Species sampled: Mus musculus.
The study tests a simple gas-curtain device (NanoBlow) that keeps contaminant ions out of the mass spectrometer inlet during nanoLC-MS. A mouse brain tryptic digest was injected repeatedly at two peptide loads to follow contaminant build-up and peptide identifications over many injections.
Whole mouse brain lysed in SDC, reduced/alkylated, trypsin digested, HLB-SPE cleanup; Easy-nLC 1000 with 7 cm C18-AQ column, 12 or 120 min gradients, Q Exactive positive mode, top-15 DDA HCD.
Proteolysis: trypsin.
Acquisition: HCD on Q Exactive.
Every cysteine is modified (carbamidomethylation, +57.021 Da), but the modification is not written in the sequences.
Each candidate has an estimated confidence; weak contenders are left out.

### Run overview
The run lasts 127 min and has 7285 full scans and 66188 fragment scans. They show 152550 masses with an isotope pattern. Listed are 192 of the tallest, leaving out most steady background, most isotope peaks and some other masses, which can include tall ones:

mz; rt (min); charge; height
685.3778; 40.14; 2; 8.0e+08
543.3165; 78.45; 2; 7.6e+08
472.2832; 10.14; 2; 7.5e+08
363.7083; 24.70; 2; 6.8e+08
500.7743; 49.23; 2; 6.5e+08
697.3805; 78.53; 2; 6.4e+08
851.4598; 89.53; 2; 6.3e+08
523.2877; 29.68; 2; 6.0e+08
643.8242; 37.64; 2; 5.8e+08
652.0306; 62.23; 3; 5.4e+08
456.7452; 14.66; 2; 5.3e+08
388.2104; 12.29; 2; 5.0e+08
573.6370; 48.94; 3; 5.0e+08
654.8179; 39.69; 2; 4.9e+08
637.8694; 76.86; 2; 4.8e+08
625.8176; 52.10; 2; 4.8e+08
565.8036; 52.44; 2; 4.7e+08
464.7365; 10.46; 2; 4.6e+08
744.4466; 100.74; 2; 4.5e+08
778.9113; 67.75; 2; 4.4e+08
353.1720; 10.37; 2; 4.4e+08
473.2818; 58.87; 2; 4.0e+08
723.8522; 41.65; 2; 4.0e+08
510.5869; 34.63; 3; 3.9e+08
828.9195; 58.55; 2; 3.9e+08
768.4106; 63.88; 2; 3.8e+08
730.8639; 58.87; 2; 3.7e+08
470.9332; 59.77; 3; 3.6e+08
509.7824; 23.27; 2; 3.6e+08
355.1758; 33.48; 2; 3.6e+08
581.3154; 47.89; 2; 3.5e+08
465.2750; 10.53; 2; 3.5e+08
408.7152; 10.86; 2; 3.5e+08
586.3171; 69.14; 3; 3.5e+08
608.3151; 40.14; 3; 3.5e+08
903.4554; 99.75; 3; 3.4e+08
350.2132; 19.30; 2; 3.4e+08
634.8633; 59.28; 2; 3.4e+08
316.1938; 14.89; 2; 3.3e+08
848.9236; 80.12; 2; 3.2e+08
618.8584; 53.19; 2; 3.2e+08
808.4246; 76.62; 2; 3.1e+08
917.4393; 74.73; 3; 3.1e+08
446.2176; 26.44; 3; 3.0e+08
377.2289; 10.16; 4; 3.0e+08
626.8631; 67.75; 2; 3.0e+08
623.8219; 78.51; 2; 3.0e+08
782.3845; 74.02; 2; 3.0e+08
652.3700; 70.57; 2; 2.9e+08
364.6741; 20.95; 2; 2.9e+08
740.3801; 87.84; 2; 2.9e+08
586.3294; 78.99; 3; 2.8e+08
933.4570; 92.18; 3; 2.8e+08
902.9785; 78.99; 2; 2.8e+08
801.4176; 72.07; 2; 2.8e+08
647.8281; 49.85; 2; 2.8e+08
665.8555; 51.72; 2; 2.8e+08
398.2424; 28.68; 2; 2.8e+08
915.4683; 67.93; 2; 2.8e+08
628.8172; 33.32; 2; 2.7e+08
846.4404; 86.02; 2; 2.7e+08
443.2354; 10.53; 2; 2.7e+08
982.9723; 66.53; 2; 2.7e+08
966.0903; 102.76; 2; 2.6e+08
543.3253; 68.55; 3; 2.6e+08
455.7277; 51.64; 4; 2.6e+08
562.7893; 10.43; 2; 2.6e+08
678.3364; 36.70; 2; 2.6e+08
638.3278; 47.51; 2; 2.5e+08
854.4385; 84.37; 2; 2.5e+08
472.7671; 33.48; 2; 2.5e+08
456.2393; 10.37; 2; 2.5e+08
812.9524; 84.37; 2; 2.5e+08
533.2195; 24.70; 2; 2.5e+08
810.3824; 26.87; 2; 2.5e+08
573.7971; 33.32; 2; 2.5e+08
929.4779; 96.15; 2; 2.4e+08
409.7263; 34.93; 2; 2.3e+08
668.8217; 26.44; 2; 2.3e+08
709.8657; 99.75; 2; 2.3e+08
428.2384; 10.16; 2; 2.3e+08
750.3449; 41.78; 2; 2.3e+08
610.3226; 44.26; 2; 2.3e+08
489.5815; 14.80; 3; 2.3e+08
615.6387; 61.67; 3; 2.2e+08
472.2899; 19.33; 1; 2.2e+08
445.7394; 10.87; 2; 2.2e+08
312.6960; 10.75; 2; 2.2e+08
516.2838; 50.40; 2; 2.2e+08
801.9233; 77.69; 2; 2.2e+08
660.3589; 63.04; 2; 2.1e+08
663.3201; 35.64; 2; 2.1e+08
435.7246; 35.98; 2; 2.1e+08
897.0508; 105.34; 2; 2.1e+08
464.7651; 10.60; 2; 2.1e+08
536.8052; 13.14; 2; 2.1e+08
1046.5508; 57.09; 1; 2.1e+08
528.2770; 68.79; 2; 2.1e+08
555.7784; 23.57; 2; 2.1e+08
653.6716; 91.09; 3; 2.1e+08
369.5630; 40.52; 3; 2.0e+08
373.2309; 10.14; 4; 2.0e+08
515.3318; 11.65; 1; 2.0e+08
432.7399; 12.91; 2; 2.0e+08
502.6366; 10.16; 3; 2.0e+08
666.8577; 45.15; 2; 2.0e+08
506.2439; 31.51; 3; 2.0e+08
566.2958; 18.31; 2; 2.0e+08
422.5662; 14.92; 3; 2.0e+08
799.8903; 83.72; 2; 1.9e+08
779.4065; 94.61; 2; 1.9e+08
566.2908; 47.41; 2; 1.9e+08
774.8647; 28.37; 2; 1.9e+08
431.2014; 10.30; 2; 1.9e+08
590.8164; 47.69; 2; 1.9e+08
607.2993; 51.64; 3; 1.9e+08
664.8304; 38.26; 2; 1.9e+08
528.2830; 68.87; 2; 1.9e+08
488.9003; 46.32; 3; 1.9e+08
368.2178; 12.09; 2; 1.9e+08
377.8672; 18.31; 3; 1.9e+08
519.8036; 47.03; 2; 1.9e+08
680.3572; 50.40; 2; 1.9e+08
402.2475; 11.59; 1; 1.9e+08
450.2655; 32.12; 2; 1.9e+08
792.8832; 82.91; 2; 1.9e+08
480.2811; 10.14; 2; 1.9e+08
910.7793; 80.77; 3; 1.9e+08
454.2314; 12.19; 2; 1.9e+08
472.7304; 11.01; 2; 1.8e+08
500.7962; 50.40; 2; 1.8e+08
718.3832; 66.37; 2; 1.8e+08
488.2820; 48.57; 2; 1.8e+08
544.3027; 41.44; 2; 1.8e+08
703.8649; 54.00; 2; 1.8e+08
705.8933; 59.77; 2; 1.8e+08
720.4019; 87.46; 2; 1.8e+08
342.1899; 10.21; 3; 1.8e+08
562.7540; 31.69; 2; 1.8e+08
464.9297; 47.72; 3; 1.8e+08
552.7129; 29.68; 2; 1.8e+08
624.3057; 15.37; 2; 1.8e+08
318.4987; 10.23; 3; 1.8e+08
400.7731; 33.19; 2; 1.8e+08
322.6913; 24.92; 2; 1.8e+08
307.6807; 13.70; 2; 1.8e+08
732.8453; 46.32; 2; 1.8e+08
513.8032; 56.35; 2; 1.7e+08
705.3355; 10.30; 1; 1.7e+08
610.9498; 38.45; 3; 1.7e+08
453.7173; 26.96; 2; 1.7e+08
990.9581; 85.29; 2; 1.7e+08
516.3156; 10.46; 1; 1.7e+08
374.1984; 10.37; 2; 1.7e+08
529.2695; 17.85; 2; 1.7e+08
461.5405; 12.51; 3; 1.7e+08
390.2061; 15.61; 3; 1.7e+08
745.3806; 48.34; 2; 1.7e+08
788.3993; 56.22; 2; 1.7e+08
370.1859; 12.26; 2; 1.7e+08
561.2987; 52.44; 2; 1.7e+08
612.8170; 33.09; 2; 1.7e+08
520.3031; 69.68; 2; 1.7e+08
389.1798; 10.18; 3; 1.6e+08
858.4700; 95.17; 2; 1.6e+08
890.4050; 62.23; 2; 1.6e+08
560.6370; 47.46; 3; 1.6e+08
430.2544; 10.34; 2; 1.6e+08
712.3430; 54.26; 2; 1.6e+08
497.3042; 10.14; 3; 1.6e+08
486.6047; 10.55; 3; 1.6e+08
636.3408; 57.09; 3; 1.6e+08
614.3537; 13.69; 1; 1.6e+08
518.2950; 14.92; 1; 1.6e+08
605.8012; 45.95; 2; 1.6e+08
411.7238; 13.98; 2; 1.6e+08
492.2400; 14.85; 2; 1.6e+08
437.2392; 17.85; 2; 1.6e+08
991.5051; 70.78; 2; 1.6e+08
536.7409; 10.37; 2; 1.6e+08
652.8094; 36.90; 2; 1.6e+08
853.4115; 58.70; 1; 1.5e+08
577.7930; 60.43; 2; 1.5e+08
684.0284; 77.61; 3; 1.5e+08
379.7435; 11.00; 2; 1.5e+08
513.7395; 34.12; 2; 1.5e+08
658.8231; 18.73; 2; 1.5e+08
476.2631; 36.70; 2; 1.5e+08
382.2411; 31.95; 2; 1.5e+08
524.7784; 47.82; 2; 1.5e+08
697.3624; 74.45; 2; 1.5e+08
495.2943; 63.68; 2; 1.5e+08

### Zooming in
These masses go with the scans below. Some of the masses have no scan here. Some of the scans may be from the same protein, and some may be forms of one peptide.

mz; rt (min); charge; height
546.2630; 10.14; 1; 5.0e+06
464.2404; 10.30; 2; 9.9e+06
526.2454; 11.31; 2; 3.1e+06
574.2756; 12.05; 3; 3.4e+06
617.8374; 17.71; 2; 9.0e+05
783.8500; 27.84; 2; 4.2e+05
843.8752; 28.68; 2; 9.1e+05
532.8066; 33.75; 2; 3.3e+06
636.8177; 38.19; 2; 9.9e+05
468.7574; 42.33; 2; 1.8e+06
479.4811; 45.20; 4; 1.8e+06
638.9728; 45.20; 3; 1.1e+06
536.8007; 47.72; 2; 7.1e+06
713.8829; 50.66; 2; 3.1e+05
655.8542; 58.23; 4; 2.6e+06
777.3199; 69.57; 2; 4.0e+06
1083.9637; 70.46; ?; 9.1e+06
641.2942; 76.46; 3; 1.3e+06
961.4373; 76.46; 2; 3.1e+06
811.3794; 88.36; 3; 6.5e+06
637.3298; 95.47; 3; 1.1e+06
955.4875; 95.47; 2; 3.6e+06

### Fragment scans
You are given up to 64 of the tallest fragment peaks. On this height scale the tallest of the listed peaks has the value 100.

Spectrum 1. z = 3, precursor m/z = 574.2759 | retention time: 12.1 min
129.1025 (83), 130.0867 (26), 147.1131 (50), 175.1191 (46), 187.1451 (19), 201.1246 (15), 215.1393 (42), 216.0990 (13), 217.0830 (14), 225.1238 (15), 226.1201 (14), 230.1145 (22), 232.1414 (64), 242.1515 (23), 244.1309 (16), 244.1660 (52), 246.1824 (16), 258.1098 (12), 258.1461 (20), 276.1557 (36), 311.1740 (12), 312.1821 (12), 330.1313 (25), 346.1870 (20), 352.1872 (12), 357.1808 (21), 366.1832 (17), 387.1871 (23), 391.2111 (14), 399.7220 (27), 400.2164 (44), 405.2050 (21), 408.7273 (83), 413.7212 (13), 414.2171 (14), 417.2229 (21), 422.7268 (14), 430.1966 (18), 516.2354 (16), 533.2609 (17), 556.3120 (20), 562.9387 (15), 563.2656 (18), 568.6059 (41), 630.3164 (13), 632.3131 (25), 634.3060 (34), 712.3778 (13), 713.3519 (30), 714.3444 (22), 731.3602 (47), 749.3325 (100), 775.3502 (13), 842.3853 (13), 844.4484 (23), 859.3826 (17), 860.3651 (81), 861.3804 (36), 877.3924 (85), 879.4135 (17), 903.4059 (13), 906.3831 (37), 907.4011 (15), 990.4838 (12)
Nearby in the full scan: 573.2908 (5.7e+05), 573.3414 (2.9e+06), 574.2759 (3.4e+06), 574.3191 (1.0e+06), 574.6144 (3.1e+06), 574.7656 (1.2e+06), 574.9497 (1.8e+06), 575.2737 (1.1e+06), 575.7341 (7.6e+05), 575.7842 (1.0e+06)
Peptide call: KDKEETIQDTQEEK - 90%
From: Band 4.1-like protein 2 (Epb41l2, O70318)
Identified fragments:
129.1025 83 y1-H2O
130.0867 26 y1-NH3
147.1131 50 y1
175.1191 46 unassigned
187.1451 19 internal-TI-CO
201.1246 15 unassigned
215.1393 42 internal-TI
216.0990 13 unassigned
217.0830 14 internal-DT
225.1238 15 unassigned
226.1201 14 b2-H2O
230.1145 22 internal-TQ
232.1414 64 unassigned
242.1515 23 internal-IQ
244.1309 16 b2
244.1660 52 unassigned
246.1824 16 unassigned
258.1098 12 internal-QE
258.1461 20 y2-H2O
276.1557 36 y2
311.1740 12 unassigned
312.1821 12 unassigned
330.1313 25 unassigned
346.1870 20 unassigned
352.1872 12 unassigned
357.1808 21 b6-H2O++
366.1832 17 b6++
387.1871 23 y3-H2O
391.2111 14 unassigned
399.7220 27 unassigned
400.2164 44 unassigned
405.2050 21 y3
408.7273 83 unassigned
413.7212 13 b7-H2O++
414.2171 14 b7-NH3++
417.2229 21 unassigned
422.7268 14 b7++
430.1966 18 y7-H2O++
516.2354 16 y4-NH3
533.2609 17 y4
556.3120 20 unassigned
562.9387 15 unassigned
563.2656 18 unassigned
568.6059 41 parent-NH3+++
630.3164 13 b5
632.3131 25 unassigned
634.3060 34 y5
712.3778 13 unassigned
713.3519 30 b6-H2O
714.3444 22 b6-NH3
731.3602 47 b6
749.3325 100 y6
775.3502 13 unassigned
842.3853 13 unassigned
844.4484 23 b7
859.3826 17 y7-H2O
860.3651 81 y7-NH3
861.3804 36 unassigned
877.3924 85 y7
879.4135 17 unassigned
903.4059 13 unassigned
906.3831 37 unassigned
907.4011 15 unassigned
990.4838 12 y8

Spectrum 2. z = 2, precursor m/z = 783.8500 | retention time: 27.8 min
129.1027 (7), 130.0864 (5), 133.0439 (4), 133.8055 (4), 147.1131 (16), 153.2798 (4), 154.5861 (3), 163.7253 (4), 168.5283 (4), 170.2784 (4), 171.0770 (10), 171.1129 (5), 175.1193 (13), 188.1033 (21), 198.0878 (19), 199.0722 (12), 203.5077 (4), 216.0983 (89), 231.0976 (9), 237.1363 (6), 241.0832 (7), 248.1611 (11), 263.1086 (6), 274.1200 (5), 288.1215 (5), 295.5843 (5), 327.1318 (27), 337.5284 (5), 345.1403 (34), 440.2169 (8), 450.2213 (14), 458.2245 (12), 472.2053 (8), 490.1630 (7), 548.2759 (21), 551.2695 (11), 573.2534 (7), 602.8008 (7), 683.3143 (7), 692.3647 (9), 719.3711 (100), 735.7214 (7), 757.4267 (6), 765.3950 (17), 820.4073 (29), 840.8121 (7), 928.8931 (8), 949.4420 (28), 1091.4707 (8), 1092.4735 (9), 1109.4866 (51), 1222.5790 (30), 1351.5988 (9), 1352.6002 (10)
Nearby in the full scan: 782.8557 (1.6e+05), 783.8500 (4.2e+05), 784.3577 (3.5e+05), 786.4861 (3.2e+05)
Peptide call: NTELCETPATSDTK - 99%
From: UBX domain-containing protein 4 (Ubxn4, A0A0R4J078)
Identified fragments:
129.1027 7 y1-H2O
130.0864 5 y1-NH3
133.0439 4 Imm-C(cam)
133.8055 4 unassigned
147.1131 16 y1
153.2798 4 unassigned
154.5861 3 unassigned
163.7253 4 unassigned
168.5283 4 unassigned
170.2784 4 unassigned
171.0770 10 unassigned
171.1129 5 unassigned
175.1193 13 unassigned
188.1033 21 a2
198.0878 19 b2-H2O
199.0722 12 b2-NH3
203.5077 4 unassigned
216.0983 89 b2
231.0976 9 internal-TE
237.1363 6 unassigned
241.0832 7 unassigned
248.1611 11 y2
263.1086 6 unassigned
274.1200 5 unassigned
288.1215 5 unassigned
295.5843 5 unassigned
327.1318 27 b3-H2O
337.5284 5 unassigned
345.1403 34 b3
440.2169 8 b4-H2O
450.2213 14 y4
458.2245 12 b4
472.2053 8 internal-PATSD
490.1630 7 unassigned
548.2759 21 unassigned
551.2695 11 y5
573.2534 7 internal-PATSDT
602.8008 7 unassigned
683.3143 7 unassigned
692.3647 9 unassigned
719.3711 100 y7
735.7214 7 unassigned
757.4267 6 unassigned
765.3950 17 unassigned
820.4073 29 y8
840.8121 7 unassigned
928.8931 8 unassigned
949.4420 28 y9
1091.4707 8 y10-H2O
1092.4735 9 y10-H2O M+1
1109.4866 51 y10
1222.5790 30 y11
1351.5988 9 y12
1352.6002 10 y12 M+1

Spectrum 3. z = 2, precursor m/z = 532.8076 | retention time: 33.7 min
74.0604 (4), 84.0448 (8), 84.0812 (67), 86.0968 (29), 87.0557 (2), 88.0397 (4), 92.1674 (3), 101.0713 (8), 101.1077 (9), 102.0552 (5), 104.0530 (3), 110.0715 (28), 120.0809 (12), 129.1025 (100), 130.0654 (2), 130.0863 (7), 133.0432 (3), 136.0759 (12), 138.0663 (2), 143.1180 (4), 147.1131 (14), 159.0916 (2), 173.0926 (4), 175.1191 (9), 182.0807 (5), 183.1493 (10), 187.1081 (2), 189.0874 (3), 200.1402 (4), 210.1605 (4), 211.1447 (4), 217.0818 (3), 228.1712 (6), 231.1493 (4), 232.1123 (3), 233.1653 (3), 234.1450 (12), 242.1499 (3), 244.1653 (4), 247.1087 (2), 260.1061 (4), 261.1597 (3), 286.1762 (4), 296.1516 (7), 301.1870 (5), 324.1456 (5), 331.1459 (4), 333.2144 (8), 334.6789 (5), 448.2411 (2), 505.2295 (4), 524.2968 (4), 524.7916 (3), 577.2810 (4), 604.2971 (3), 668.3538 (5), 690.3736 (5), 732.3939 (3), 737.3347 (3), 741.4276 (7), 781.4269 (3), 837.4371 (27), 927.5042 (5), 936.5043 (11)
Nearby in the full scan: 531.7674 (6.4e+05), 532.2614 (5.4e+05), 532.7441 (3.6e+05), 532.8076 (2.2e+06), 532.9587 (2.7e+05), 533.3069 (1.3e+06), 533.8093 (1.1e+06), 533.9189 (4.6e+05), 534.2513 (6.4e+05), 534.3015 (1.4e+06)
Peptide call: KVFIEDVSK - 99%
From: Argininosuccinate synthase (Ass1, P16460)
Identified fragments:
74.0604 4 unassigned
84.0448 8 Imm-E-H2O
84.0812 67 Imm-K-NH3
86.0968 29 Imm-L/I
87.0557 2 unassigned
88.0397 4 Imm-D
92.1674 3 unassigned
101.0713 8 unassigned
101.1077 9 a1
102.0552 5 Imm-E
104.0530 3 unassigned
110.0715 28 unassigned
120.0809 12 Imm-F
129.1025 100 y1-H2O
130.0654 2 unassigned
130.0863 7 y1-NH3
133.0432 3 unassigned
136.0759 12 unassigned
138.0663 2 unassigned
143.1180 4 unassigned
147.1131 14 y1
159.0916 2 unassigned
173.0926 4 unassigned
175.1191 9 unassigned
182.0807 5 unassigned
183.1493 10 unassigned
187.1081 2 unassigned
189.0874 3 unassigned
200.1402 4 unassigned
210.1605 4 b2-H2O
211.1447 4 b2-NH3
217.0818 3 unassigned
228.1712 6 b2
231.1493 4 unassigned
232.1123 3 unassigned
233.1653 3 unassigned
234.1450 12 y2
242.1499 3 unassigned
244.1653 4 unassigned
247.1087 2 unassigned
260.1061 4 unassigned
261.1597 3 unassigned
286.1762 4 unassigned
296.1516 7 unassigned
301.1870 5 unassigned
324.1456 5 unassigned
331.1459 4 unassigned
333.2144 8 y3
334.6789 5 unassigned
448.2411 2 y4
505.2295 4 internal-FIED
524.2968 4 unassigned
524.7916 3 unassigned
577.2810 4 y5
604.2971 3 unassigned
668.3538 5 unassigned
690.3736 5 y6
732.3939 3 b6
737.3347 3 unassigned
741.4276 7 unassigned
781.4269 3 unassigned
837.4371 27 y7
927.5042 5 unassigned
936.5043 11 y8

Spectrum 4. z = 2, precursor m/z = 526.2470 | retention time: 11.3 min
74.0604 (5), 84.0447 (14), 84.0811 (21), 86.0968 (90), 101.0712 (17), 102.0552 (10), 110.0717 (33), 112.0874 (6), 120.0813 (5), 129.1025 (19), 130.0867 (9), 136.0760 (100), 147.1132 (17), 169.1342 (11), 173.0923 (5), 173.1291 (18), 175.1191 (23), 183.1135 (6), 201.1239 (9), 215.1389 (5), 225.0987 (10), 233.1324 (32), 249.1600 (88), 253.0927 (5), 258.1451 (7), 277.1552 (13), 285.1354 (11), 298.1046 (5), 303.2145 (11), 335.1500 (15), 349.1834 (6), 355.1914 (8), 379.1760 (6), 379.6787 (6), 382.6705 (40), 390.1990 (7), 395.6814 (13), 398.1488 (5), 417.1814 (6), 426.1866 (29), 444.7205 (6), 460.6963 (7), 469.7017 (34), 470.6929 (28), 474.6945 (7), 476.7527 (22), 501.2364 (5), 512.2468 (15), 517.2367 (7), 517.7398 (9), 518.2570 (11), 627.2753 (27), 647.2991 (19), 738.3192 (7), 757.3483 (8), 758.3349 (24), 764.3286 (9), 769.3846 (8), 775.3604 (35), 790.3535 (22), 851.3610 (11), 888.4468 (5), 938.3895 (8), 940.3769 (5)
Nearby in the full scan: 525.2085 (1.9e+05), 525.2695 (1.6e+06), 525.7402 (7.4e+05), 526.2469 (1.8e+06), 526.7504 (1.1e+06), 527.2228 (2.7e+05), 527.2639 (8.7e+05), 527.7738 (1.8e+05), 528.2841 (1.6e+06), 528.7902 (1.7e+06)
Peptide call: LSSHDYSSR - 99%
From: Protein bassoon (Bsn, O88737)
Identified fragments:
74.0604 5 unassigned
84.0447 14 unassigned
84.0811 21 unassigned
86.0968 90 Imm-L/I
101.0712 17 unassigned
102.0552 10 unassigned
110.0717 33 Imm-H
112.0874 6 Imm-R-NH3
120.0813 5 unassigned
129.1025 19 unassigned
130.0867 9 unassigned
136.0760 100 Imm-Y
147.1132 17 unassigned
169.1342 11 unassigned
173.0923 5 unassigned
173.1291 18 a2
175.1191 23 y1
183.1135 6 b2-H2O
201.1239 9 b2
215.1389 5 unassigned
225.0987 10 internal-SH
233.1324 32 unassigned
249.1600 88 unassigned
253.0927 5 internal-HD
258.1451 7 unassigned
277.1552 13 unassigned
285.1354 11 unassigned
298.1046 5 unassigned
303.2145 11 unassigned
335.1500 15 unassigned
349.1834 6 y3
355.1914 8 unassigned
379.1760 6 unassigned
379.6787 6 unassigned
382.6705 40 y6++
390.1990 7 unassigned
395.6814 13 unassigned
398.1488 5 unassigned
417.1814 6 y7-H2O++
426.1866 29 y7++
444.7205 6 unassigned
460.6963 7 y8-H2O++
469.7017 34 y8++
470.6929 28 unassigned
474.6945 7 unassigned
476.7527 22 unassigned
501.2364 5 unassigned
512.2468 15 y4
517.2367 7 parent-H2O++
517.7398 9 unassigned
518.2570 11 unassigned
627.2753 27 y5
647.2991 19 unassigned
738.3192 7 unassigned
757.3483 8 unassigned
758.3349 24 unassigned
764.3286 9 y6
769.3846 8 unassigned
775.3604 35 unassigned
790.3535 22 unassigned
851.3610 11 y7
888.4468 5 unassigned
938.3895 8 y8
940.3769 5 unassigned

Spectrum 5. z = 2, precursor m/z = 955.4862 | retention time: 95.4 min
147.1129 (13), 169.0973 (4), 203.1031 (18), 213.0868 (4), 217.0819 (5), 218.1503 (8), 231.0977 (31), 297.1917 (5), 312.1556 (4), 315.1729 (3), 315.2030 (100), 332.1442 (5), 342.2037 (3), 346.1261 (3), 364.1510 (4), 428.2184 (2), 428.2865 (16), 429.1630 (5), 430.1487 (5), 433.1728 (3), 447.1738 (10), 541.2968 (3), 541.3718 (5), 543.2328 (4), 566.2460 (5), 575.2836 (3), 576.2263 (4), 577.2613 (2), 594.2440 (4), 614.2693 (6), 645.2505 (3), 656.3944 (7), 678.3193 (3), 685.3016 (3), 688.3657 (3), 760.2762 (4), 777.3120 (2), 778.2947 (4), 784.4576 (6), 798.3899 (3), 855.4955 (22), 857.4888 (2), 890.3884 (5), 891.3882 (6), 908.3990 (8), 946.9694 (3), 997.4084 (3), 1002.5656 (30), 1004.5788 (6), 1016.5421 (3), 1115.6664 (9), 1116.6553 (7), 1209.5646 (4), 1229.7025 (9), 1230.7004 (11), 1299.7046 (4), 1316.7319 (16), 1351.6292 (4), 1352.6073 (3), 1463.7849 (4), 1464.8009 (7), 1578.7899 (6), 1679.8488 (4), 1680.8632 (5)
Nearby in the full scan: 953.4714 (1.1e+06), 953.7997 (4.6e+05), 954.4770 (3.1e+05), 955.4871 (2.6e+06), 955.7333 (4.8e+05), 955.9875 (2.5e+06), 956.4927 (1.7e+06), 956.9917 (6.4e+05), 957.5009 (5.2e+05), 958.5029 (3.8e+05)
Peptide call: TETDFSNLFAQDLLPAK - 99%
From: Glutamate decarboxylase 1 (Gad1, P48318)
Identified fragments:
147.1129 13 y1
169.0973 4 internal-PA
203.1031 18 a2
213.0868 4 b2-H2O
217.0819 5 internal-TD
218.1503 8 y2
231.0977 31 b2
297.1917 5 y3-H2O
312.1556 4 unassigned
315.1729 3 unassigned
315.2030 100 y3
332.1442 5 b3
342.2037 3 internal-DLL
346.1261 3 internal-ETD
364.1510 4 internal-TDF
428.2184 2 unassigned
428.2865 16 y4
429.1630 5 b4-H2O
430.1487 5 unassigned
433.1728 3 unassigned
447.1738 10 b4
541.2968 3 unassigned
541.3718 5 y5
543.2328 4 unassigned
566.2460 5 a5
575.2836 3 unassigned
576.2263 4 b5-H2O
577.2613 2 unassigned
594.2440 4 b5
614.2693 6 unassigned
645.2505 3 unassigned
656.3944 7 y6
678.3193 3 unassigned
685.3016 3 unassigned
688.3657 3 unassigned
760.2762 4 unassigned
777.3120 2 b7-H2O
778.2947 4 b7-NH3
784.4576 6 y7
798.3899 3 unassigned
855.4955 22 y8
857.4888 2 unassigned
890.3884 5 b8-H2O
891.3882 6 b8-NH3
908.3990 8 b8
946.9694 3 parent-NH3++
997.4084 3 unassigned
1002.5656 30 y9
1004.5788 6 unassigned
1016.5421 3 unassigned
1115.6664 9 unassigned
1116.6553 7 unassigned
1209.5646 4 unassigned
1229.7025 9 y11
1230.7004 11 y11 M+1
1299.7046 4 y12-NH3
1316.7319 16 y12
1351.6292 4 unassigned
1352.6073 3 unassigned
1463.7849 4 y13
1464.8009 7 unassigned
1578.7899 6 unassigned
1679.8488 4 y15
1680.8632 5 y15 M+1

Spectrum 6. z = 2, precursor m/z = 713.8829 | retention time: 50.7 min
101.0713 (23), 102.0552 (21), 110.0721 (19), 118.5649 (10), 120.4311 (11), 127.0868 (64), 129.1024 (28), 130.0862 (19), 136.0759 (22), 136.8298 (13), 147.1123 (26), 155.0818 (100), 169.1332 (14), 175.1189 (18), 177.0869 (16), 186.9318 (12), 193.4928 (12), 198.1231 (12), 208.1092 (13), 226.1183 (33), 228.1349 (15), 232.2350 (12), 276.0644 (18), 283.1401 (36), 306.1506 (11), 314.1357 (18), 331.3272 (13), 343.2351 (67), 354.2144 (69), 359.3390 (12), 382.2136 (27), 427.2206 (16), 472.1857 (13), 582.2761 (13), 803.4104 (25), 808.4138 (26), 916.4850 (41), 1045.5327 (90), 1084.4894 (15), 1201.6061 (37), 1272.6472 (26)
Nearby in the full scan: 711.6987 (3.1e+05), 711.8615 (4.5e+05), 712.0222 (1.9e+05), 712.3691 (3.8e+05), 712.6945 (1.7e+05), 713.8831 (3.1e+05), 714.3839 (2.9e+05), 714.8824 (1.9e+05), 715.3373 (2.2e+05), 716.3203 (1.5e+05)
Peptide call: GPAGVELNSMQPVK - 90%
From: Solute carrier family 2, facilitated glucose transporter member 3 (Slc2a3, P32037)
Identified fragments:
101.0713 23 Imm-Q
102.0552 21 Imm-E
110.0721 19 unassigned
118.5649 10 unassigned
120.4311 11 unassigned
127.0868 64 a2
129.1024 28 y1-H2O
130.0862 19 y1-NH3
136.0759 22 unassigned
136.8298 13 unassigned
147.1123 26 y1
155.0818 100 b2
169.1332 14 unassigned
175.1189 18 unassigned
177.0869 16 unassigned
186.9318 12 unassigned
193.4928 12 unassigned
198.1231 12 a3
208.1092 13 b3-H2O
226.1183 33 b3
228.1349 15 internal-LN
232.2350 12 unassigned
276.0644 18 unassigned
283.1401 36 b4
306.1506 11 unassigned
314.1357 18 unassigned
331.3272 13 unassigned
343.2351 67 y3
354.2144 69 a5
359.3390 12 unassigned
382.2136 27 b5
427.2206 16 unassigned
472.1857 13 unassigned
582.2761 13 unassigned
803.4104 25 y7
808.4138 26 unassigned
916.4850 41 y8
1045.5327 90 y9
1084.4894 15 b11
1201.6061 37 y11
1272.6472 26 y12

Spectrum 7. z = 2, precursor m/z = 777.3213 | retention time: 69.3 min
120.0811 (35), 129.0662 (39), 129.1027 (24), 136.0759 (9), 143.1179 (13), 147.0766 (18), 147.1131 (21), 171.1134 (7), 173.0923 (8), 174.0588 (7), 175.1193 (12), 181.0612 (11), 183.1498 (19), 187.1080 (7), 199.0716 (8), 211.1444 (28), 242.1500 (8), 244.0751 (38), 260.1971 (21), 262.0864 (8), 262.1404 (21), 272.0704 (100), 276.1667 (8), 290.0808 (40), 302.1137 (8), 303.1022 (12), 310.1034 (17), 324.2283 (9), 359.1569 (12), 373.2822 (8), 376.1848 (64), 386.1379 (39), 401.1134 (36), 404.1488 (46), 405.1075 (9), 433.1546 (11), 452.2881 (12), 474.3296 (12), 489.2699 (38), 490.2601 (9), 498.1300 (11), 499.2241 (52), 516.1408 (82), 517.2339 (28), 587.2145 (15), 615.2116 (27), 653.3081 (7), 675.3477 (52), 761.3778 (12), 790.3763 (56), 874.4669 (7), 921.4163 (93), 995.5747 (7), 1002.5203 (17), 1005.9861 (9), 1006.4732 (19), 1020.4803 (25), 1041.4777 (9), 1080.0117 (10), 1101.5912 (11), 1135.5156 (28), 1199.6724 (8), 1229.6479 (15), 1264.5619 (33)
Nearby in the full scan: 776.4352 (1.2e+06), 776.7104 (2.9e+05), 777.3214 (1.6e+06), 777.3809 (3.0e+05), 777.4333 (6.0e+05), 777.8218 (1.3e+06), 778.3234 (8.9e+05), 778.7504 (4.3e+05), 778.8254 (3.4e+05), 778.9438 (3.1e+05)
Peptide call: ECEDVMDWINDK - 99%
From: Spectrin alpha chain, non-erythrocytic 1 (Sptan1, P16546)
Identified fragments:
120.0811 35 unassigned
129.0662 39 unassigned
129.1027 24 y1-H2O
136.0759 9 unassigned
143.1179 13 unassigned
147.0766 18 unassigned
147.1131 21 y1
171.1134 7 unassigned
173.0923 8 unassigned
174.0588 7 unassigned
175.1193 12 unassigned
181.0612 11 unassigned
183.1498 19 unassigned
187.1080 7 unassigned
199.0716 8 unassigned
211.1444 28 unassigned
242.1500 8 unassigned
244.0751 38 unassigned
260.1971 21 unassigned
262.0864 8 a2
262.1404 21 y2
272.0704 100 b2-H2O
276.1667 8 unassigned
290.0808 40 b2
302.1137 8 internal-DW
303.1022 12 unassigned
310.1034 17 unassigned
324.2283 9 unassigned
359.1569 12 y3-NH3
373.2822 8 unassigned
376.1848 64 y3
386.1379 39 unassigned
401.1134 36 b3-H2O
404.1488 46 unassigned
405.1075 9 internal-CED
433.1546 11 internal-MDW
452.2881 12 unassigned
474.3296 12 unassigned
489.2699 38 y4
490.2601 9 unassigned
498.1300 11 unassigned
499.2241 52 unassigned
516.1408 82 b4-H2O
517.2339 28 unassigned
587.2145 15 unassigned
615.2116 27 b5-H2O
653.3081 7 unassigned
675.3477 52 y5
761.3778 12 unassigned
790.3763 56 y6
874.4669 7 unassigned
921.4163 93 y7
995.5747 7 unassigned
1002.5203 17 unassigned
1005.9861 9 unassigned
1006.4732 19 unassigned
1020.4803 25 y8
1041.4777 9 unassigned
1080.0117 10 unassigned
1101.5912 11 unassigned
1135.5156 28 y9
1199.6724 8 unassigned
1229.6479 15 unassigned
1264.5619 33 y10

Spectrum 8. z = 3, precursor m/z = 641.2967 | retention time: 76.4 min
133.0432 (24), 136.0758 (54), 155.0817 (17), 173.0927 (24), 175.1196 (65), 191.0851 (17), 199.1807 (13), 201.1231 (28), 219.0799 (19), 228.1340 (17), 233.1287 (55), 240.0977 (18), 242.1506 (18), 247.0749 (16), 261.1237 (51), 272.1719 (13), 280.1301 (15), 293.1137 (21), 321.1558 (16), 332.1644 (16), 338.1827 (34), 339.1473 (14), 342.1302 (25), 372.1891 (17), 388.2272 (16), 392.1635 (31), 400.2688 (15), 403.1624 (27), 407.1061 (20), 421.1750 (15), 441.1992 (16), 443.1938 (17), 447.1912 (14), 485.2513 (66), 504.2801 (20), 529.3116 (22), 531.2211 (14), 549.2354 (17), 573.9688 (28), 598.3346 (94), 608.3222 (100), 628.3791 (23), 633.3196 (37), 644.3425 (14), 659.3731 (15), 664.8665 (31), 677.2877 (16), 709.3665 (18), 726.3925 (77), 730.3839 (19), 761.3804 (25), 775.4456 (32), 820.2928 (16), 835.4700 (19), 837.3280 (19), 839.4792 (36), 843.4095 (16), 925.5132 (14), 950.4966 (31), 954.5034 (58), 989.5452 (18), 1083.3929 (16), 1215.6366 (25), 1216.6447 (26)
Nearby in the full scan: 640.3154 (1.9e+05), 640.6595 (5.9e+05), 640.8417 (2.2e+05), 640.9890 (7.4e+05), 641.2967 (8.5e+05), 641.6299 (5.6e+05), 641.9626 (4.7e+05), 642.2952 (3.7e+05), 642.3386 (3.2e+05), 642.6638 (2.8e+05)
Peptide call: QQYEQCMDLQLFYR - 99%
From: Spectrin alpha chain, non-erythrocytic 1 (Sptan1, P16546)
Identified fragments:
133.0432 24 Imm-C(cam)
136.0758 54 Imm-Y
155.0817 17 unassigned
173.0927 24 unassigned
175.1196 65 y1
191.0851 17 unassigned
199.1807 13 unassigned
201.1231 28 unassigned
219.0799 19 unassigned
228.1340 17 unassigned
233.1287 55 unassigned
240.0977 18 b2-NH3
242.1506 18 unassigned
247.0749 16 unassigned
261.1237 51 unassigned
272.1719 13 unassigned
280.1301 15 unassigned
293.1137 21 unassigned
321.1558 16 y2-NH3
332.1644 16 unassigned
338.1827 34 y2
339.1473 14 unassigned
342.1302 25 unassigned
372.1891 17 unassigned
388.2272 16 unassigned
392.1635 31 unassigned
400.2688 15 unassigned
403.1624 27 b3-NH3
407.1061 20 internal-CMD
421.1750 15 internal-QYE
441.1992 16 unassigned
443.1938 17 unassigned
447.1912 14 unassigned
485.2513 66 y3
504.2801 20 unassigned
529.3116 22 unassigned
531.2211 14 b4-H2O
549.2354 17 b4
573.9688 28 unassigned
598.3346 94 y4
608.3222 100 unassigned
628.3791 23 unassigned
633.3196 37 unassigned
644.3425 14 unassigned
659.3731 15 unassigned
664.8665 31 unassigned
677.2877 16 b5
709.3665 18 y5-NH3
726.3925 77 y5
730.3839 19 unassigned
761.3804 25 unassigned
775.4456 32 unassigned
820.2928 16 b6-NH3
835.4700 19 unassigned
837.3280 19 b6
839.4792 36 y6
843.4095 16 unassigned
925.5132 14 unassigned
950.4966 31 unassigned
954.5034 58 y7
989.5452 18 unassigned
1083.3929 16 b8
1215.6366 25 unassigned
1216.6447 26 unassigned

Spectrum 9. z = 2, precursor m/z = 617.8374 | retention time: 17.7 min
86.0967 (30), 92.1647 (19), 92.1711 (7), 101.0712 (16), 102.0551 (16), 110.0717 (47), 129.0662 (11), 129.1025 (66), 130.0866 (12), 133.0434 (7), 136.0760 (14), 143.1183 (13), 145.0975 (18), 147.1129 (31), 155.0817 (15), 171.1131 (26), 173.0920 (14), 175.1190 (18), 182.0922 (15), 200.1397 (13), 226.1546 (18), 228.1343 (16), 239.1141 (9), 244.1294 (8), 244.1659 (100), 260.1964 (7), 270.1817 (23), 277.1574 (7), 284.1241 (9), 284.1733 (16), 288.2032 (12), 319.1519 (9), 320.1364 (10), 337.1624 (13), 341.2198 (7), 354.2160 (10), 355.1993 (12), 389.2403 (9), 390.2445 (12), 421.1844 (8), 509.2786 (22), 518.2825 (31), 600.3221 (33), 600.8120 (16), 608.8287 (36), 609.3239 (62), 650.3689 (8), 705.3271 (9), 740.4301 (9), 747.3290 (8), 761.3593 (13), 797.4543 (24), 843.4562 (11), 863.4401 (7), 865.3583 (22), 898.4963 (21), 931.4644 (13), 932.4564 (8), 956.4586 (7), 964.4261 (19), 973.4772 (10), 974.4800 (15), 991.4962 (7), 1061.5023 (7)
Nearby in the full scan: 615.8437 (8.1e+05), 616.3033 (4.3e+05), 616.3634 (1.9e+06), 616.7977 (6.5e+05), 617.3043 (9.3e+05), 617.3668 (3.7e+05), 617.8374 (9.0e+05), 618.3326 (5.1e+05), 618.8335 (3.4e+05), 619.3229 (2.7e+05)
Peptide call: QAHTGPSALQPK - 99%
From: Protein bassoon (Bsn, O88737)
Identified fragments:
86.0967 30 Imm-L/I
92.1647 19 unassigned
92.1711 7 unassigned
101.0712 16 a1
102.0551 16 unassigned
110.0717 47 Imm-H
129.0662 11 unassigned
129.1025 66 y1-H2O
130.0866 12 y1-NH3
133.0434 7 unassigned
136.0760 14 unassigned
143.1183 13 unassigned
145.0975 18 unassigned
147.1129 31 y1
155.0817 15 internal-GP
171.1131 26 unassigned
173.0920 14 unassigned
175.1190 18 unassigned
182.0922 15 b2-H2O
200.1397 13 unassigned
226.1546 18 y2-H2O
228.1343 16 unassigned
239.1141 9 internal-HT
244.1294 8 unassigned
244.1659 100 y2
260.1964 7 unassigned
270.1817 23 unassigned
277.1574 7 unassigned
284.1241 9 unassigned
284.1733 16 unassigned
288.2032 12 unassigned
319.1519 9 b3-H2O
320.1364 10 b3-NH3
337.1624 13 b3
341.2198 7 unassigned
354.2160 10 y3-H2O
355.1993 12 y3-NH3
389.2403 9 unassigned
390.2445 12 unassigned
421.1844 8 b4-NH3
509.2786 22 y10-H2O++
518.2825 31 y10++
600.3221 33 unassigned
600.8120 16 unassigned
608.8287 36 parent-H2O++
609.3239 62 parent-NH3++
650.3689 8 unassigned
705.3271 9 unassigned
740.4301 9 y7
747.3290 8 unassigned
761.3593 13 unassigned
797.4543 24 y8
843.4562 11 unassigned
863.4401 7 b9
865.3583 22 unassigned
898.4963 21 y9
931.4644 13 unassigned
932.4564 8 unassigned
956.4586 7 unassigned
964.4261 19 unassigned
973.4772 10 b10-H2O
974.4800 15 unassigned
991.4962 7 b10
1061.5023 7 unassigned

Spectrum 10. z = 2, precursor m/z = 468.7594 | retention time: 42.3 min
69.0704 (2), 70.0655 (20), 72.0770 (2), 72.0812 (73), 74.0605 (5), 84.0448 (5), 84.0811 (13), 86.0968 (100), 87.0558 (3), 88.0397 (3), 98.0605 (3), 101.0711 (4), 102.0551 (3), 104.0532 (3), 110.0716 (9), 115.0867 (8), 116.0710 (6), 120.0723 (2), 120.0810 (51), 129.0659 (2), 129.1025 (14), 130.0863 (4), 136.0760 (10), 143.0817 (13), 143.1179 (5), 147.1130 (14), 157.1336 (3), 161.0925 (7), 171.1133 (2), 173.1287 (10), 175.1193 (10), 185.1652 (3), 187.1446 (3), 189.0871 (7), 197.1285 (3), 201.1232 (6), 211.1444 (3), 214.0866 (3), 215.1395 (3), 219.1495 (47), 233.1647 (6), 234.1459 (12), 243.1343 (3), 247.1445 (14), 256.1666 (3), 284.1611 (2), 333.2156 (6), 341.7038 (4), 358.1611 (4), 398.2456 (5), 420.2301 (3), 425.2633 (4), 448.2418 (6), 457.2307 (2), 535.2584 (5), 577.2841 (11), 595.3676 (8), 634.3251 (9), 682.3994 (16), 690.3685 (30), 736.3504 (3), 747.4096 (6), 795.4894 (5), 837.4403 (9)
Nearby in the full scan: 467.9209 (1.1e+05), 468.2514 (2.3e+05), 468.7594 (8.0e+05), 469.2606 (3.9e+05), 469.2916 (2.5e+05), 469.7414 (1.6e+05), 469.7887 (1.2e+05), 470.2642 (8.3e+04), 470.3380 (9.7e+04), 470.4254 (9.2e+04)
Against scan 3, this peptide measures about 128.10 Da lighter. Recurring here: that scan's y1, y2, y3, y4, y5, y6 and y7.
Peptide call: VFIEDVSK - 99%
From: Argininosuccinate synthase (Ass1, P16460)
Identified fragments:
69.0704 2 unassigned
70.0655 20 unassigned
72.0770 2 unassigned
72.0812 73 Imm-V
74.0605 5 unassigned
84.0448 5 Imm-E-H2O
84.0811 13 Imm-K-NH3
86.0968 100 Imm-L/I
87.0558 3 unassigned
88.0397 3 Imm-D
98.0605 3 unassigned
101.0711 4 unassigned
102.0551 3 Imm-E
104.0532 3 unassigned
110.0716 9 unassigned
115.0867 8 unassigned
116.0710 6 unassigned
120.0723 2 unassigned
120.0810 51 Imm-F
129.0659 2 unassigned
129.1025 14 y1-H2O
130.0863 4 y1-NH3
136.0760 10 unassigned
143.0817 13 unassigned
143.1179 5 unassigned
147.1130 14 y1
157.1336 3 unassigned
161.0925 7 unassigned
171.1133 2 unassigned
173.1287 10 unassigned
175.1193 10 unassigned
185.1652 3 unassigned
187.1446 3 unassigned
189.0871 7 unassigned
197.1285 3 unassigned
201.1232 6 unassigned
211.1444 3 unassigned
214.0866 3 unassigned
215.1395 3 internal-IE-CO
219.1495 47 a2
233.1647 6 unassigned
234.1459 12 y2
243.1343 3 internal-IE
247.1445 14 b2
256.1666 3 unassigned
284.1611 2 unassigned
333.2156 6 y3
341.7038 4 unassigned
358.1611 4 internal-IED
398.2456 5 unassigned
420.2301 3 unassigned
425.2633 4 unassigned
448.2418 6 y4
457.2307 2 internal-IEDV
535.2584 5 unassigned
577.2841 11 y5
595.3676 8 unassigned
634.3251 9 unassigned
682.3994 16 unassigned
690.3685 30 y6
736.3504 3 unassigned
747.4096 6 unassigned
795.4894 5 unassigned
837.4403 9 y7
Looks chimeric with: AALSGLLHR (2+), giving b2 at 143.08, y1 at 175.12, b3 at 256.17, y3 at 425.26, y5 at 595.37, y6 at 682.40, y7 at 795.49

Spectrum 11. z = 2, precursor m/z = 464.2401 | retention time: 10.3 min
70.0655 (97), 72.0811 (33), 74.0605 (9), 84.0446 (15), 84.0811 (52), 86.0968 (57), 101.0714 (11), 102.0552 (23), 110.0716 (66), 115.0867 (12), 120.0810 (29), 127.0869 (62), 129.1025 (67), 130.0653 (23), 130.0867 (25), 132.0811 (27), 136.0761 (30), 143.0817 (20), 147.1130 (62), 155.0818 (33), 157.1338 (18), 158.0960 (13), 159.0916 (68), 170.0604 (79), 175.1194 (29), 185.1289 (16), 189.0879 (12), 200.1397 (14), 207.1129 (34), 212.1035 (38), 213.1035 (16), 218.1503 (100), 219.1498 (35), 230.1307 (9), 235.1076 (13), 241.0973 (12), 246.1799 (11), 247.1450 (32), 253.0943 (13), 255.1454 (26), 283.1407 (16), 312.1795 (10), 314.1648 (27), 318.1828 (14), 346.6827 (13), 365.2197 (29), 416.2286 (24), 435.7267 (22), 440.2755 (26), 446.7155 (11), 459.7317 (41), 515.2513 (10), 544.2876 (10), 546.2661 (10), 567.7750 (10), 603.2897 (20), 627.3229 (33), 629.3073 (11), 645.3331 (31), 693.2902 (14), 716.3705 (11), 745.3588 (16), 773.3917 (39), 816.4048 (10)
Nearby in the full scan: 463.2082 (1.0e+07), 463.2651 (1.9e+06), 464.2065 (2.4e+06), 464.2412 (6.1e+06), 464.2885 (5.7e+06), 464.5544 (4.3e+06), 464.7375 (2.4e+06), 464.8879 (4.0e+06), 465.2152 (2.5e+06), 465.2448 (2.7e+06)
Peptide call: GPGATQSGPR - 99%
From: Protein bassoon (Bsn, O88737)
Identified fragments:
70.0655 97 Imm-P
72.0811 33 unassigned
74.0605 9 Imm-T
84.0446 15 Imm-Q-NH3
84.0811 52 unassigned
86.0968 57 unassigned
101.0714 11 Imm-Q
102.0552 23 unassigned
110.0716 66 unassigned
115.0867 12 unassigned
120.0810 29 unassigned
127.0869 62 a2
129.1025 67 unassigned
130.0653 23 unassigned
130.0867 25 unassigned
132.0811 27 unassigned
136.0761 30 unassigned
143.0817 20 unassigned
147.1130 62 unassigned
155.0818 33 b2
157.1338 18 unassigned
158.0960 13 unassigned
159.0916 68 unassigned
170.0604 79 unassigned
175.1194 29 y1
185.1289 16 unassigned
189.0879 12 unassigned
200.1397 14 unassigned
207.1129 34 unassigned
212.1035 38 b3
213.1035 16 unassigned
218.1503 100 unassigned
219.1498 35 unassigned
230.1307 9 unassigned
235.1076 13 unassigned
241.0973 12 unassigned
246.1799 11 unassigned
247.1450 32 unassigned
253.0943 13 unassigned
255.1454 26 y2-NH3
283.1407 16 b4
312.1795 10 unassigned
314.1648 27 y6-H2O++
318.1828 14 unassigned
346.6827 13 unassigned
365.2197 29 unassigned
416.2286 24 y4
435.7267 22 y9++
440.2755 26 unassigned
446.7155 11 unassigned
459.7317 41 unassigned
515.2513 10 unassigned
544.2876 10 y5
546.2661 10 unassigned
567.7750 10 unassigned
603.2897 20 unassigned
627.3229 33 y6-H2O
629.3073 11 unassigned
645.3331 31 y6
693.2902 14 unassigned
716.3705 11 y7
745.3588 16 unassigned
773.3917 39 y8
816.4048 10 unassigned

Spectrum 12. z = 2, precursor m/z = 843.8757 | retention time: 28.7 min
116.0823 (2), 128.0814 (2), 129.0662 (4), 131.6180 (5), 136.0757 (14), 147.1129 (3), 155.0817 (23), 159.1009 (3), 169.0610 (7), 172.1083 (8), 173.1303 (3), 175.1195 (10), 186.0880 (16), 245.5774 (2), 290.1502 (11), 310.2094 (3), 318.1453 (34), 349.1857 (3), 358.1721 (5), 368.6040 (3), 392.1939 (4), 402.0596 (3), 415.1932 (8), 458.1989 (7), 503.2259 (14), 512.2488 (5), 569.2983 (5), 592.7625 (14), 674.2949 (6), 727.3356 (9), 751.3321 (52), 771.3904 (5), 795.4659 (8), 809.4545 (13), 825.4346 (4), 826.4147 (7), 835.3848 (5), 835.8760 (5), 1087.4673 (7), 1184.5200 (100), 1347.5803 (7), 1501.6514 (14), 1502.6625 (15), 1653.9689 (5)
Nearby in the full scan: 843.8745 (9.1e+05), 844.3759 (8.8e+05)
Peptide call: GQPGYPSSADYSQSSR - 90%
From: Protein bassoon (Bsn, O88737)
Identified fragments:
116.0823 2 unassigned
128.0814 2 unassigned
129.0662 4 unassigned
131.6180 5 unassigned
136.0757 14 Imm-Y
147.1129 3 unassigned
155.0817 23 internal-PG
159.1009 3 unassigned
169.0610 7 b2-NH3
172.1083 8 unassigned
173.1303 3 unassigned
175.1195 10 y1
186.0880 16 b2
245.5774 2 unassigned
290.1502 11 unassigned
310.2094 3 unassigned
318.1453 34 internal-PGY
349.1857 3 y3
358.1721 5 unassigned
368.6040 3 unassigned
392.1939 4 unassigned
402.0596 3 unassigned
415.1932 8 unassigned
458.1989 7 unassigned
503.2259 14 b5
512.2488 5 unassigned
569.2983 5 unassigned
592.7625 14 y11++
674.2949 6 y12++
727.3356 9 y6
751.3321 52 y14++
771.3904 5 unassigned
795.4659 8 unassigned
809.4545 13 unassigned
825.4346 4 unassigned
826.4147 7 unassigned
835.3848 5 unassigned
835.8760 5 unassigned
1087.4673 7 y10
1184.5200 100 y11
1347.5803 7 y12
1501.6514 14 y14
1502.6625 15 y14 M+1
1653.9689 5 unassigned

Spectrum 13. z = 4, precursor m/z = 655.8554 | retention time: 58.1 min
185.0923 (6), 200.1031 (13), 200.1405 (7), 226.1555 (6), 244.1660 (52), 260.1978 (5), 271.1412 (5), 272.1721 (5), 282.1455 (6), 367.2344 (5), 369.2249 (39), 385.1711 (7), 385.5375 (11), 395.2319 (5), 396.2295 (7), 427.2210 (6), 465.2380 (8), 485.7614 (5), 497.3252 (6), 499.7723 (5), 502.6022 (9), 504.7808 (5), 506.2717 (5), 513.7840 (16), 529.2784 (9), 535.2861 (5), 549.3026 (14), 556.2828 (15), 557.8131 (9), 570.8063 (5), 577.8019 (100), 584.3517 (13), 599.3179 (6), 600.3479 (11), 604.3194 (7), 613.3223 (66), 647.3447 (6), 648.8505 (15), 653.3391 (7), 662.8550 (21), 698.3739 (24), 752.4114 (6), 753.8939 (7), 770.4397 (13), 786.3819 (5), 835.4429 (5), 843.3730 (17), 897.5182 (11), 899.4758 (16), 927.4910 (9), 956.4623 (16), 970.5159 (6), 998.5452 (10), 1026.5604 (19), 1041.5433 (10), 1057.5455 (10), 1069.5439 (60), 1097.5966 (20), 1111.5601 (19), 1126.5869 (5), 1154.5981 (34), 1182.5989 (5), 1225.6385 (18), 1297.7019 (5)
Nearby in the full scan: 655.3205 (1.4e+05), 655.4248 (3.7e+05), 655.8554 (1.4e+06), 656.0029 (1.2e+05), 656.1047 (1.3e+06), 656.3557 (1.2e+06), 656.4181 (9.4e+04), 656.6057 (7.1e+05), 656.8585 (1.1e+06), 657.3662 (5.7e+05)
Peptide call: VGSSLRPSLEAQAVAPSAEWSKPPR - 99%
From: Protein bassoon (Bsn, O88737)
Identified fragments:
185.0923 6 internal-PS
200.1031 13 internal-AQ
200.1405 7 unassigned
226.1555 6 internal-KP
244.1660 52 unassigned
260.1978 5 unassigned
271.1412 5 internal-AQA
272.1721 5 y2
282.1455 6 unassigned
367.2344 5 unassigned
369.2249 39 y3
385.1711 7 internal-PSAE
385.5375 11 y10+++
395.2319 5 unassigned
396.2295 7 unassigned
427.2210 6 internal-PSLE
465.2380 8 unassigned
485.7614 5 y8++
497.3252 6 y4
499.7723 5 unassigned
502.6022 9 unassigned
504.7808 5 b10-H2O++
506.2717 5 unassigned
513.7840 16 b10++
529.2784 9 y9++
535.2861 5 unassigned
549.3026 14 b11++
556.2828 15 unassigned
557.8131 9 unassigned
570.8063 5 unassigned
577.8019 100 y10++
584.3517 13 y5
599.3179 6 unassigned
600.3479 11 b6
604.3194 7 unassigned
613.3223 66 unassigned
647.3447 6 unassigned
648.8505 15 b13++
653.3391 7 unassigned
662.8550 21 y12++
698.3739 24 unassigned
752.4114 6 unassigned
753.8939 7 y14-NH3++
770.4397 13 y6
786.3819 5 unassigned
835.4429 5 unassigned
843.3730 17 unassigned
897.5182 11 b9
899.4758 16 y7
927.4910 9 unassigned
956.4623 16 unassigned
970.5159 6 y8
998.5452 10 unassigned
1026.5604 19 b10
1041.5433 10 unassigned
1057.5455 10 y9
1069.5439 60 unassigned
1097.5966 20 b11
1111.5601 19 unassigned
1126.5869 5 b22++
1154.5981 34 y10
1182.5989 5 unassigned
1225.6385 18 unassigned
1297.7019 5 unassigned

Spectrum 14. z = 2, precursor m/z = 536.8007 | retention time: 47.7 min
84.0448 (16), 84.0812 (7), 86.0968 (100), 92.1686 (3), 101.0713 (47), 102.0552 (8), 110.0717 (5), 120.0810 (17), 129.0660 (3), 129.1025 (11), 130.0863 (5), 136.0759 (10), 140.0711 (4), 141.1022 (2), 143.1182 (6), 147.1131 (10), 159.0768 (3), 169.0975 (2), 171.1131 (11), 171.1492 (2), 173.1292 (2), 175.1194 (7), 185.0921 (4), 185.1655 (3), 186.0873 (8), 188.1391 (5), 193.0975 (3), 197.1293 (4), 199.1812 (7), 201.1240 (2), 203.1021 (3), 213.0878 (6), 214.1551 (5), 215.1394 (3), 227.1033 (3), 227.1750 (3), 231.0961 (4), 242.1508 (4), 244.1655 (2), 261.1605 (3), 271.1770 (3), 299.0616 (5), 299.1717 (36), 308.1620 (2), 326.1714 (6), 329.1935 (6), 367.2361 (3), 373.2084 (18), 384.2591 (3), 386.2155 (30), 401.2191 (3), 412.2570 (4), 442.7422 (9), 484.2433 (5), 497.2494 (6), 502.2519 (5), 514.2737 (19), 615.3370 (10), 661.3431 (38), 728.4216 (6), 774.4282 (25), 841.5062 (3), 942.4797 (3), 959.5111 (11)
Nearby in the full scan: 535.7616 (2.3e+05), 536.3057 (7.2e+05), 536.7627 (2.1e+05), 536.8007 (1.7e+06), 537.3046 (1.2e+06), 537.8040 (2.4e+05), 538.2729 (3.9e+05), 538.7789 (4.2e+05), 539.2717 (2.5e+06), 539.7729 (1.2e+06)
Peptide call: LGQLFQGPGR - 99%
From: Protein bassoon (Bsn, O88737)
Identified fragments:
84.0448 16 Imm-Q-NH3
84.0812 7 unassigned
86.0968 100 Imm-L/I
92.1686 3 unassigned
101.0713 47 Imm-Q
102.0552 8 unassigned
110.0717 5 unassigned
120.0810 17 Imm-F
129.0660 3 unassigned
129.1025 11 unassigned
130.0863 5 unassigned
136.0759 10 unassigned
140.0711 4 unassigned
141.1022 2 unassigned
143.1182 6 a2
147.1131 10 unassigned
159.0768 3 unassigned
169.0975 2 unassigned
171.1131 11 b2
171.1492 2 unassigned
173.1292 2 unassigned
175.1194 7 y1
185.0921 4 unassigned
185.1655 3 unassigned
186.0873 8 internal-GQ
188.1391 5 unassigned
193.0975 3 unassigned
197.1293 4 unassigned
199.1812 7 unassigned
201.1240 2 unassigned
203.1021 3 unassigned
213.0878 6 unassigned
214.1551 5 internal-QL-CO
215.1394 3 unassigned
227.1033 3 unassigned
227.1750 3 unassigned
231.0961 4 unassigned
242.1508 4 internal-QL
244.1655 2 unassigned
261.1605 3 internal-LF
271.1770 3 a3
299.0616 5 unassigned
299.1717 36 b3
308.1620 2 unassigned
326.1714 6 unassigned
329.1935 6 y3
367.2361 3 unassigned
373.2084 18 unassigned
384.2591 3 a4
386.2155 30 y4
401.2191 3 unassigned
412.2570 4 b4
442.7422 9 unassigned
484.2433 5 unassigned
497.2494 6 y5-NH3
502.2519 5 unassigned
514.2737 19 y5
615.3370 10 unassigned
661.3431 38 y6
728.4216 6 unassigned
774.4282 25 y7
841.5062 3 unassigned
942.4797 3 y9-NH3
959.5111 11 y9

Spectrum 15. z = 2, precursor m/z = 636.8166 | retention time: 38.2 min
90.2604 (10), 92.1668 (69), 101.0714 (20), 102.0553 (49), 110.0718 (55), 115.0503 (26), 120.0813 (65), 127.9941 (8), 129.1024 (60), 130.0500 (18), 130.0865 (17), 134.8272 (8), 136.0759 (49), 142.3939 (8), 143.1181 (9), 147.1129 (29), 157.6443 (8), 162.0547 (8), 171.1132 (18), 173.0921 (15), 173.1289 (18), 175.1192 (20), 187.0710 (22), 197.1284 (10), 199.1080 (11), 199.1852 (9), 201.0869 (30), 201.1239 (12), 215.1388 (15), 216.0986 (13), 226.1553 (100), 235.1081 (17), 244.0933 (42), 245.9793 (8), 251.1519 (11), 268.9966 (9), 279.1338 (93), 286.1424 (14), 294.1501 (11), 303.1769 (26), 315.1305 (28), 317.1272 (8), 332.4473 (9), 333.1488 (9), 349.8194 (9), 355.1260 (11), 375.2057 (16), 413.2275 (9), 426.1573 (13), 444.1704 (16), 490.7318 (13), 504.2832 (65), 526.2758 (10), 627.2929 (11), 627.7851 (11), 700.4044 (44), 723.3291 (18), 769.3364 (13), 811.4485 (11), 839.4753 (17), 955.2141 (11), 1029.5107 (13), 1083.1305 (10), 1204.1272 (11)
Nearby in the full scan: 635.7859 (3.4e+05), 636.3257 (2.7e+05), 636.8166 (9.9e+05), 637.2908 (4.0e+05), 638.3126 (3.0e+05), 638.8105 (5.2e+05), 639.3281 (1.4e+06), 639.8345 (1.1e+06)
Peptide call: GGEAEEPVPKPY - 99%
From: Protein bassoon (Bsn, O88737)
Identified fragments:
90.2604 10 unassigned
92.1668 69 unassigned
101.0714 20 unassigned
102.0553 49 Imm-E
110.0718 55 unassigned
115.0503 26 b2
120.0813 65 unassigned
127.9941 8 unassigned
129.1024 60 unassigned
130.0500 18 unassigned
130.0865 17 unassigned
134.8272 8 unassigned
136.0759 49 Imm-Y
142.3939 8 unassigned
143.1181 9 unassigned
147.1129 29 unassigned
157.6443 8 unassigned
162.0547 8 unassigned
171.1132 18 unassigned
173.0921 15 unassigned
173.1289 18 unassigned
175.1192 20 unassigned
187.0710 22 unassigned
197.1284 10 unassigned
199.1080 11 unassigned
199.1852 9 unassigned
201.0869 30 unassigned
201.1239 12 unassigned
215.1388 15 unassigned
216.0986 13 a3
226.1553 100 unassigned
235.1081 17 unassigned
244.0933 42 b3
245.9793 8 unassigned
251.1519 11 unassigned
268.9966 9 unassigned
279.1338 93 y2
286.1424 14 unassigned
294.1501 11 unassigned
303.1769 26 unassigned
315.1305 28 b4
317.1272 8 unassigned
332.4473 9 unassigned
333.1488 9 unassigned
349.8194 9 unassigned
355.1260 11 unassigned
375.2057 16 unassigned
413.2275 9 unassigned
426.1573 13 unassigned
444.1704 16 b5
490.7318 13 unassigned
504.2832 65 y4
526.2758 10 unassigned
627.2929 11 unassigned
627.7851 11 unassigned
700.4044 44 y6
723.3291 18 unassigned
769.3364 13 b8
811.4485 11 unassigned
839.4753 17 unassigned
955.2141 11 unassigned
1029.5107 13 unassigned
1083.1305 10 unassigned
1204.1272 11 unassigned

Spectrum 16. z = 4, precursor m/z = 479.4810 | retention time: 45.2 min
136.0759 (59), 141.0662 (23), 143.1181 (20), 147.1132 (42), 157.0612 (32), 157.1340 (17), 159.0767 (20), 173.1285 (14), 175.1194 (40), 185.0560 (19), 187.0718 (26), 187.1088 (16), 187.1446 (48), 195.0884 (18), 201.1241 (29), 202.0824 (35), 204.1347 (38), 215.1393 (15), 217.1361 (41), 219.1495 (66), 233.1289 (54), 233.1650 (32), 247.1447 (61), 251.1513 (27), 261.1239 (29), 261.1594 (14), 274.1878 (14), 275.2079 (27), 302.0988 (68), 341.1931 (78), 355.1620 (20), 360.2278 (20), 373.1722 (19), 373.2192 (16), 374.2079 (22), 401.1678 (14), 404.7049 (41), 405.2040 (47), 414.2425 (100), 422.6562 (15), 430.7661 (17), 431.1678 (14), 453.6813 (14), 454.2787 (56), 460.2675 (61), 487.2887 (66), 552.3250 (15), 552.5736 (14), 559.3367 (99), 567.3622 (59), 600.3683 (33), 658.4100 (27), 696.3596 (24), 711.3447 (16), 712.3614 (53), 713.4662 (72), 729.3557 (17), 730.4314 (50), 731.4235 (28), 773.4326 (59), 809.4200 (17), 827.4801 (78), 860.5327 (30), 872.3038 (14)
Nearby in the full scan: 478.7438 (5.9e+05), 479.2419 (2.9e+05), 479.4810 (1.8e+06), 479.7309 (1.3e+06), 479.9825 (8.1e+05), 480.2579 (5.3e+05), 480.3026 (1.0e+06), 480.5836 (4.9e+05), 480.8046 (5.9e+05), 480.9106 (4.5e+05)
Peptide call: SNCQHDFQAPYLLHGK - 99%
From: MICOS complex subunit Mic10 (Micos10, Q7TNS2)
Identified fragments:
136.0759 59 Imm-Y
141.0662 23 unassigned
143.1181 20 unassigned
147.1132 42 y1
157.0612 32 unassigned
157.1340 17 unassigned
159.0767 20 unassigned
173.1285 14 unassigned
175.1194 40 unassigned
185.0560 19 b2-NH3
187.0718 26 unassigned
187.1088 16 y2-NH3
187.1446 48 unassigned
195.0884 18 unassigned
201.1241 29 unassigned
202.0824 35 b2
204.1347 38 y2
215.1393 15 unassigned
217.1361 41 unassigned
219.1495 66 unassigned
233.1289 54 unassigned
233.1650 32 unassigned
247.1447 61 unassigned
251.1513 27 unassigned
261.1239 29 unassigned
261.1594 14 unassigned
274.1878 14 unassigned
275.2079 27 unassigned
302.0988 68 unassigned
341.1931 78 y3
355.1620 20 unassigned
360.2278 20 unassigned
373.1722 19 unassigned
373.2192 16 unassigned
374.2079 22 internal-PYL
401.1678 14 unassigned
404.7049 41 unassigned
405.2040 47 unassigned
414.2425 100 y7++
422.6562 15 unassigned
430.7661 17 unassigned
431.1678 14 unassigned
453.6813 14 unassigned
454.2787 56 y4
460.2675 61 unassigned
487.2887 66 internal-PYLL
552.3250 15 unassigned
552.5736 14 unassigned
559.3367 99 unassigned
567.3622 59 y5
600.3683 33 unassigned
658.4100 27 unassigned
696.3596 24 unassigned
711.3447 16 unassigned
712.3614 53 unassigned
713.4662 72 unassigned
729.3557 17 unassigned
730.4314 50 y6
731.4235 28 unassigned
773.4326 59 unassigned
809.4200 17 unassigned
827.4801 78 y7
860.5327 30 unassigned
872.3038 14 b7-NH3

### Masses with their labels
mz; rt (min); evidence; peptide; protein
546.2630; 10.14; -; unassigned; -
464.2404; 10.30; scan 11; GPGATQSGPR; Bsn
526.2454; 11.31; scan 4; LSSHDYSSR; Bsn
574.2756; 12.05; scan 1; KDKEETIQDTQEEK; Epb41l2
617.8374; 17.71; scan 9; QAHTGPSALQPK; Bsn
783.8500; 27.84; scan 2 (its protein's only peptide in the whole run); NTELCETPATSDTK; Ubxn4 (rests on one peptide)
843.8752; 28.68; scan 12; GQPGYPSSADYSQSSR; Bsn
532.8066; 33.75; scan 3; KVFIEDVSK; Ass1
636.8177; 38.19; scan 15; GGEAEEPVPKPY; Bsn
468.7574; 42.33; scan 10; VFIEDVSK; Ass1
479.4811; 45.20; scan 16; SNCQHDFQAPYLLHGK; Micos10
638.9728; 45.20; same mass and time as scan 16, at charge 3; SNCQHDFQAPYLLHGK; Micos10
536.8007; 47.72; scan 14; LGQLFQGPGR; Bsn
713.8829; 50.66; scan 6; GPAGVELNSMQPVK; Slc2a3
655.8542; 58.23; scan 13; VGSSLRPSLEAQAVAPSAEWSKPPR; Bsn
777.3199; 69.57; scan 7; ECEDVMDWINDK; Sptan1
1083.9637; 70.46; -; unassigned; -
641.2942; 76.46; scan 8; QQYEQCMDLQLFYR; Sptan1
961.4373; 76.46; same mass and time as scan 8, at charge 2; QQYEQCMDLQLFYR; Sptan1
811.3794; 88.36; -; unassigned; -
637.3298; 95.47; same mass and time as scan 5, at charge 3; TETDFSNLFAQDLLPAK; Gad1
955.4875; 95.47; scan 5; TETDFSNLFAQDLLPAK; Gad1

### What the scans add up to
- Scans 3 and 10: 2 peptides of Argininosuccinate synthase (Ass1, P16460). These scans cover residues 58-66 of its 412 residues.
- Scans 4, 9, 11, 12, 13, 14 and 15: 7 peptides of Protein bassoon (Bsn, O88737). These scans cover residues 266-275, 671-682, 740-764, 2006-2015, 3464-3472, 3704-3719 and 3736-3747 of its 3942 residues.
- Scans 7 and 8: 2 peptides of Spectrin alpha chain, non-erythrocytic 1 (Sptan1, P16546). These scans cover residues 157-168 and 461-474 of its 2472 residues.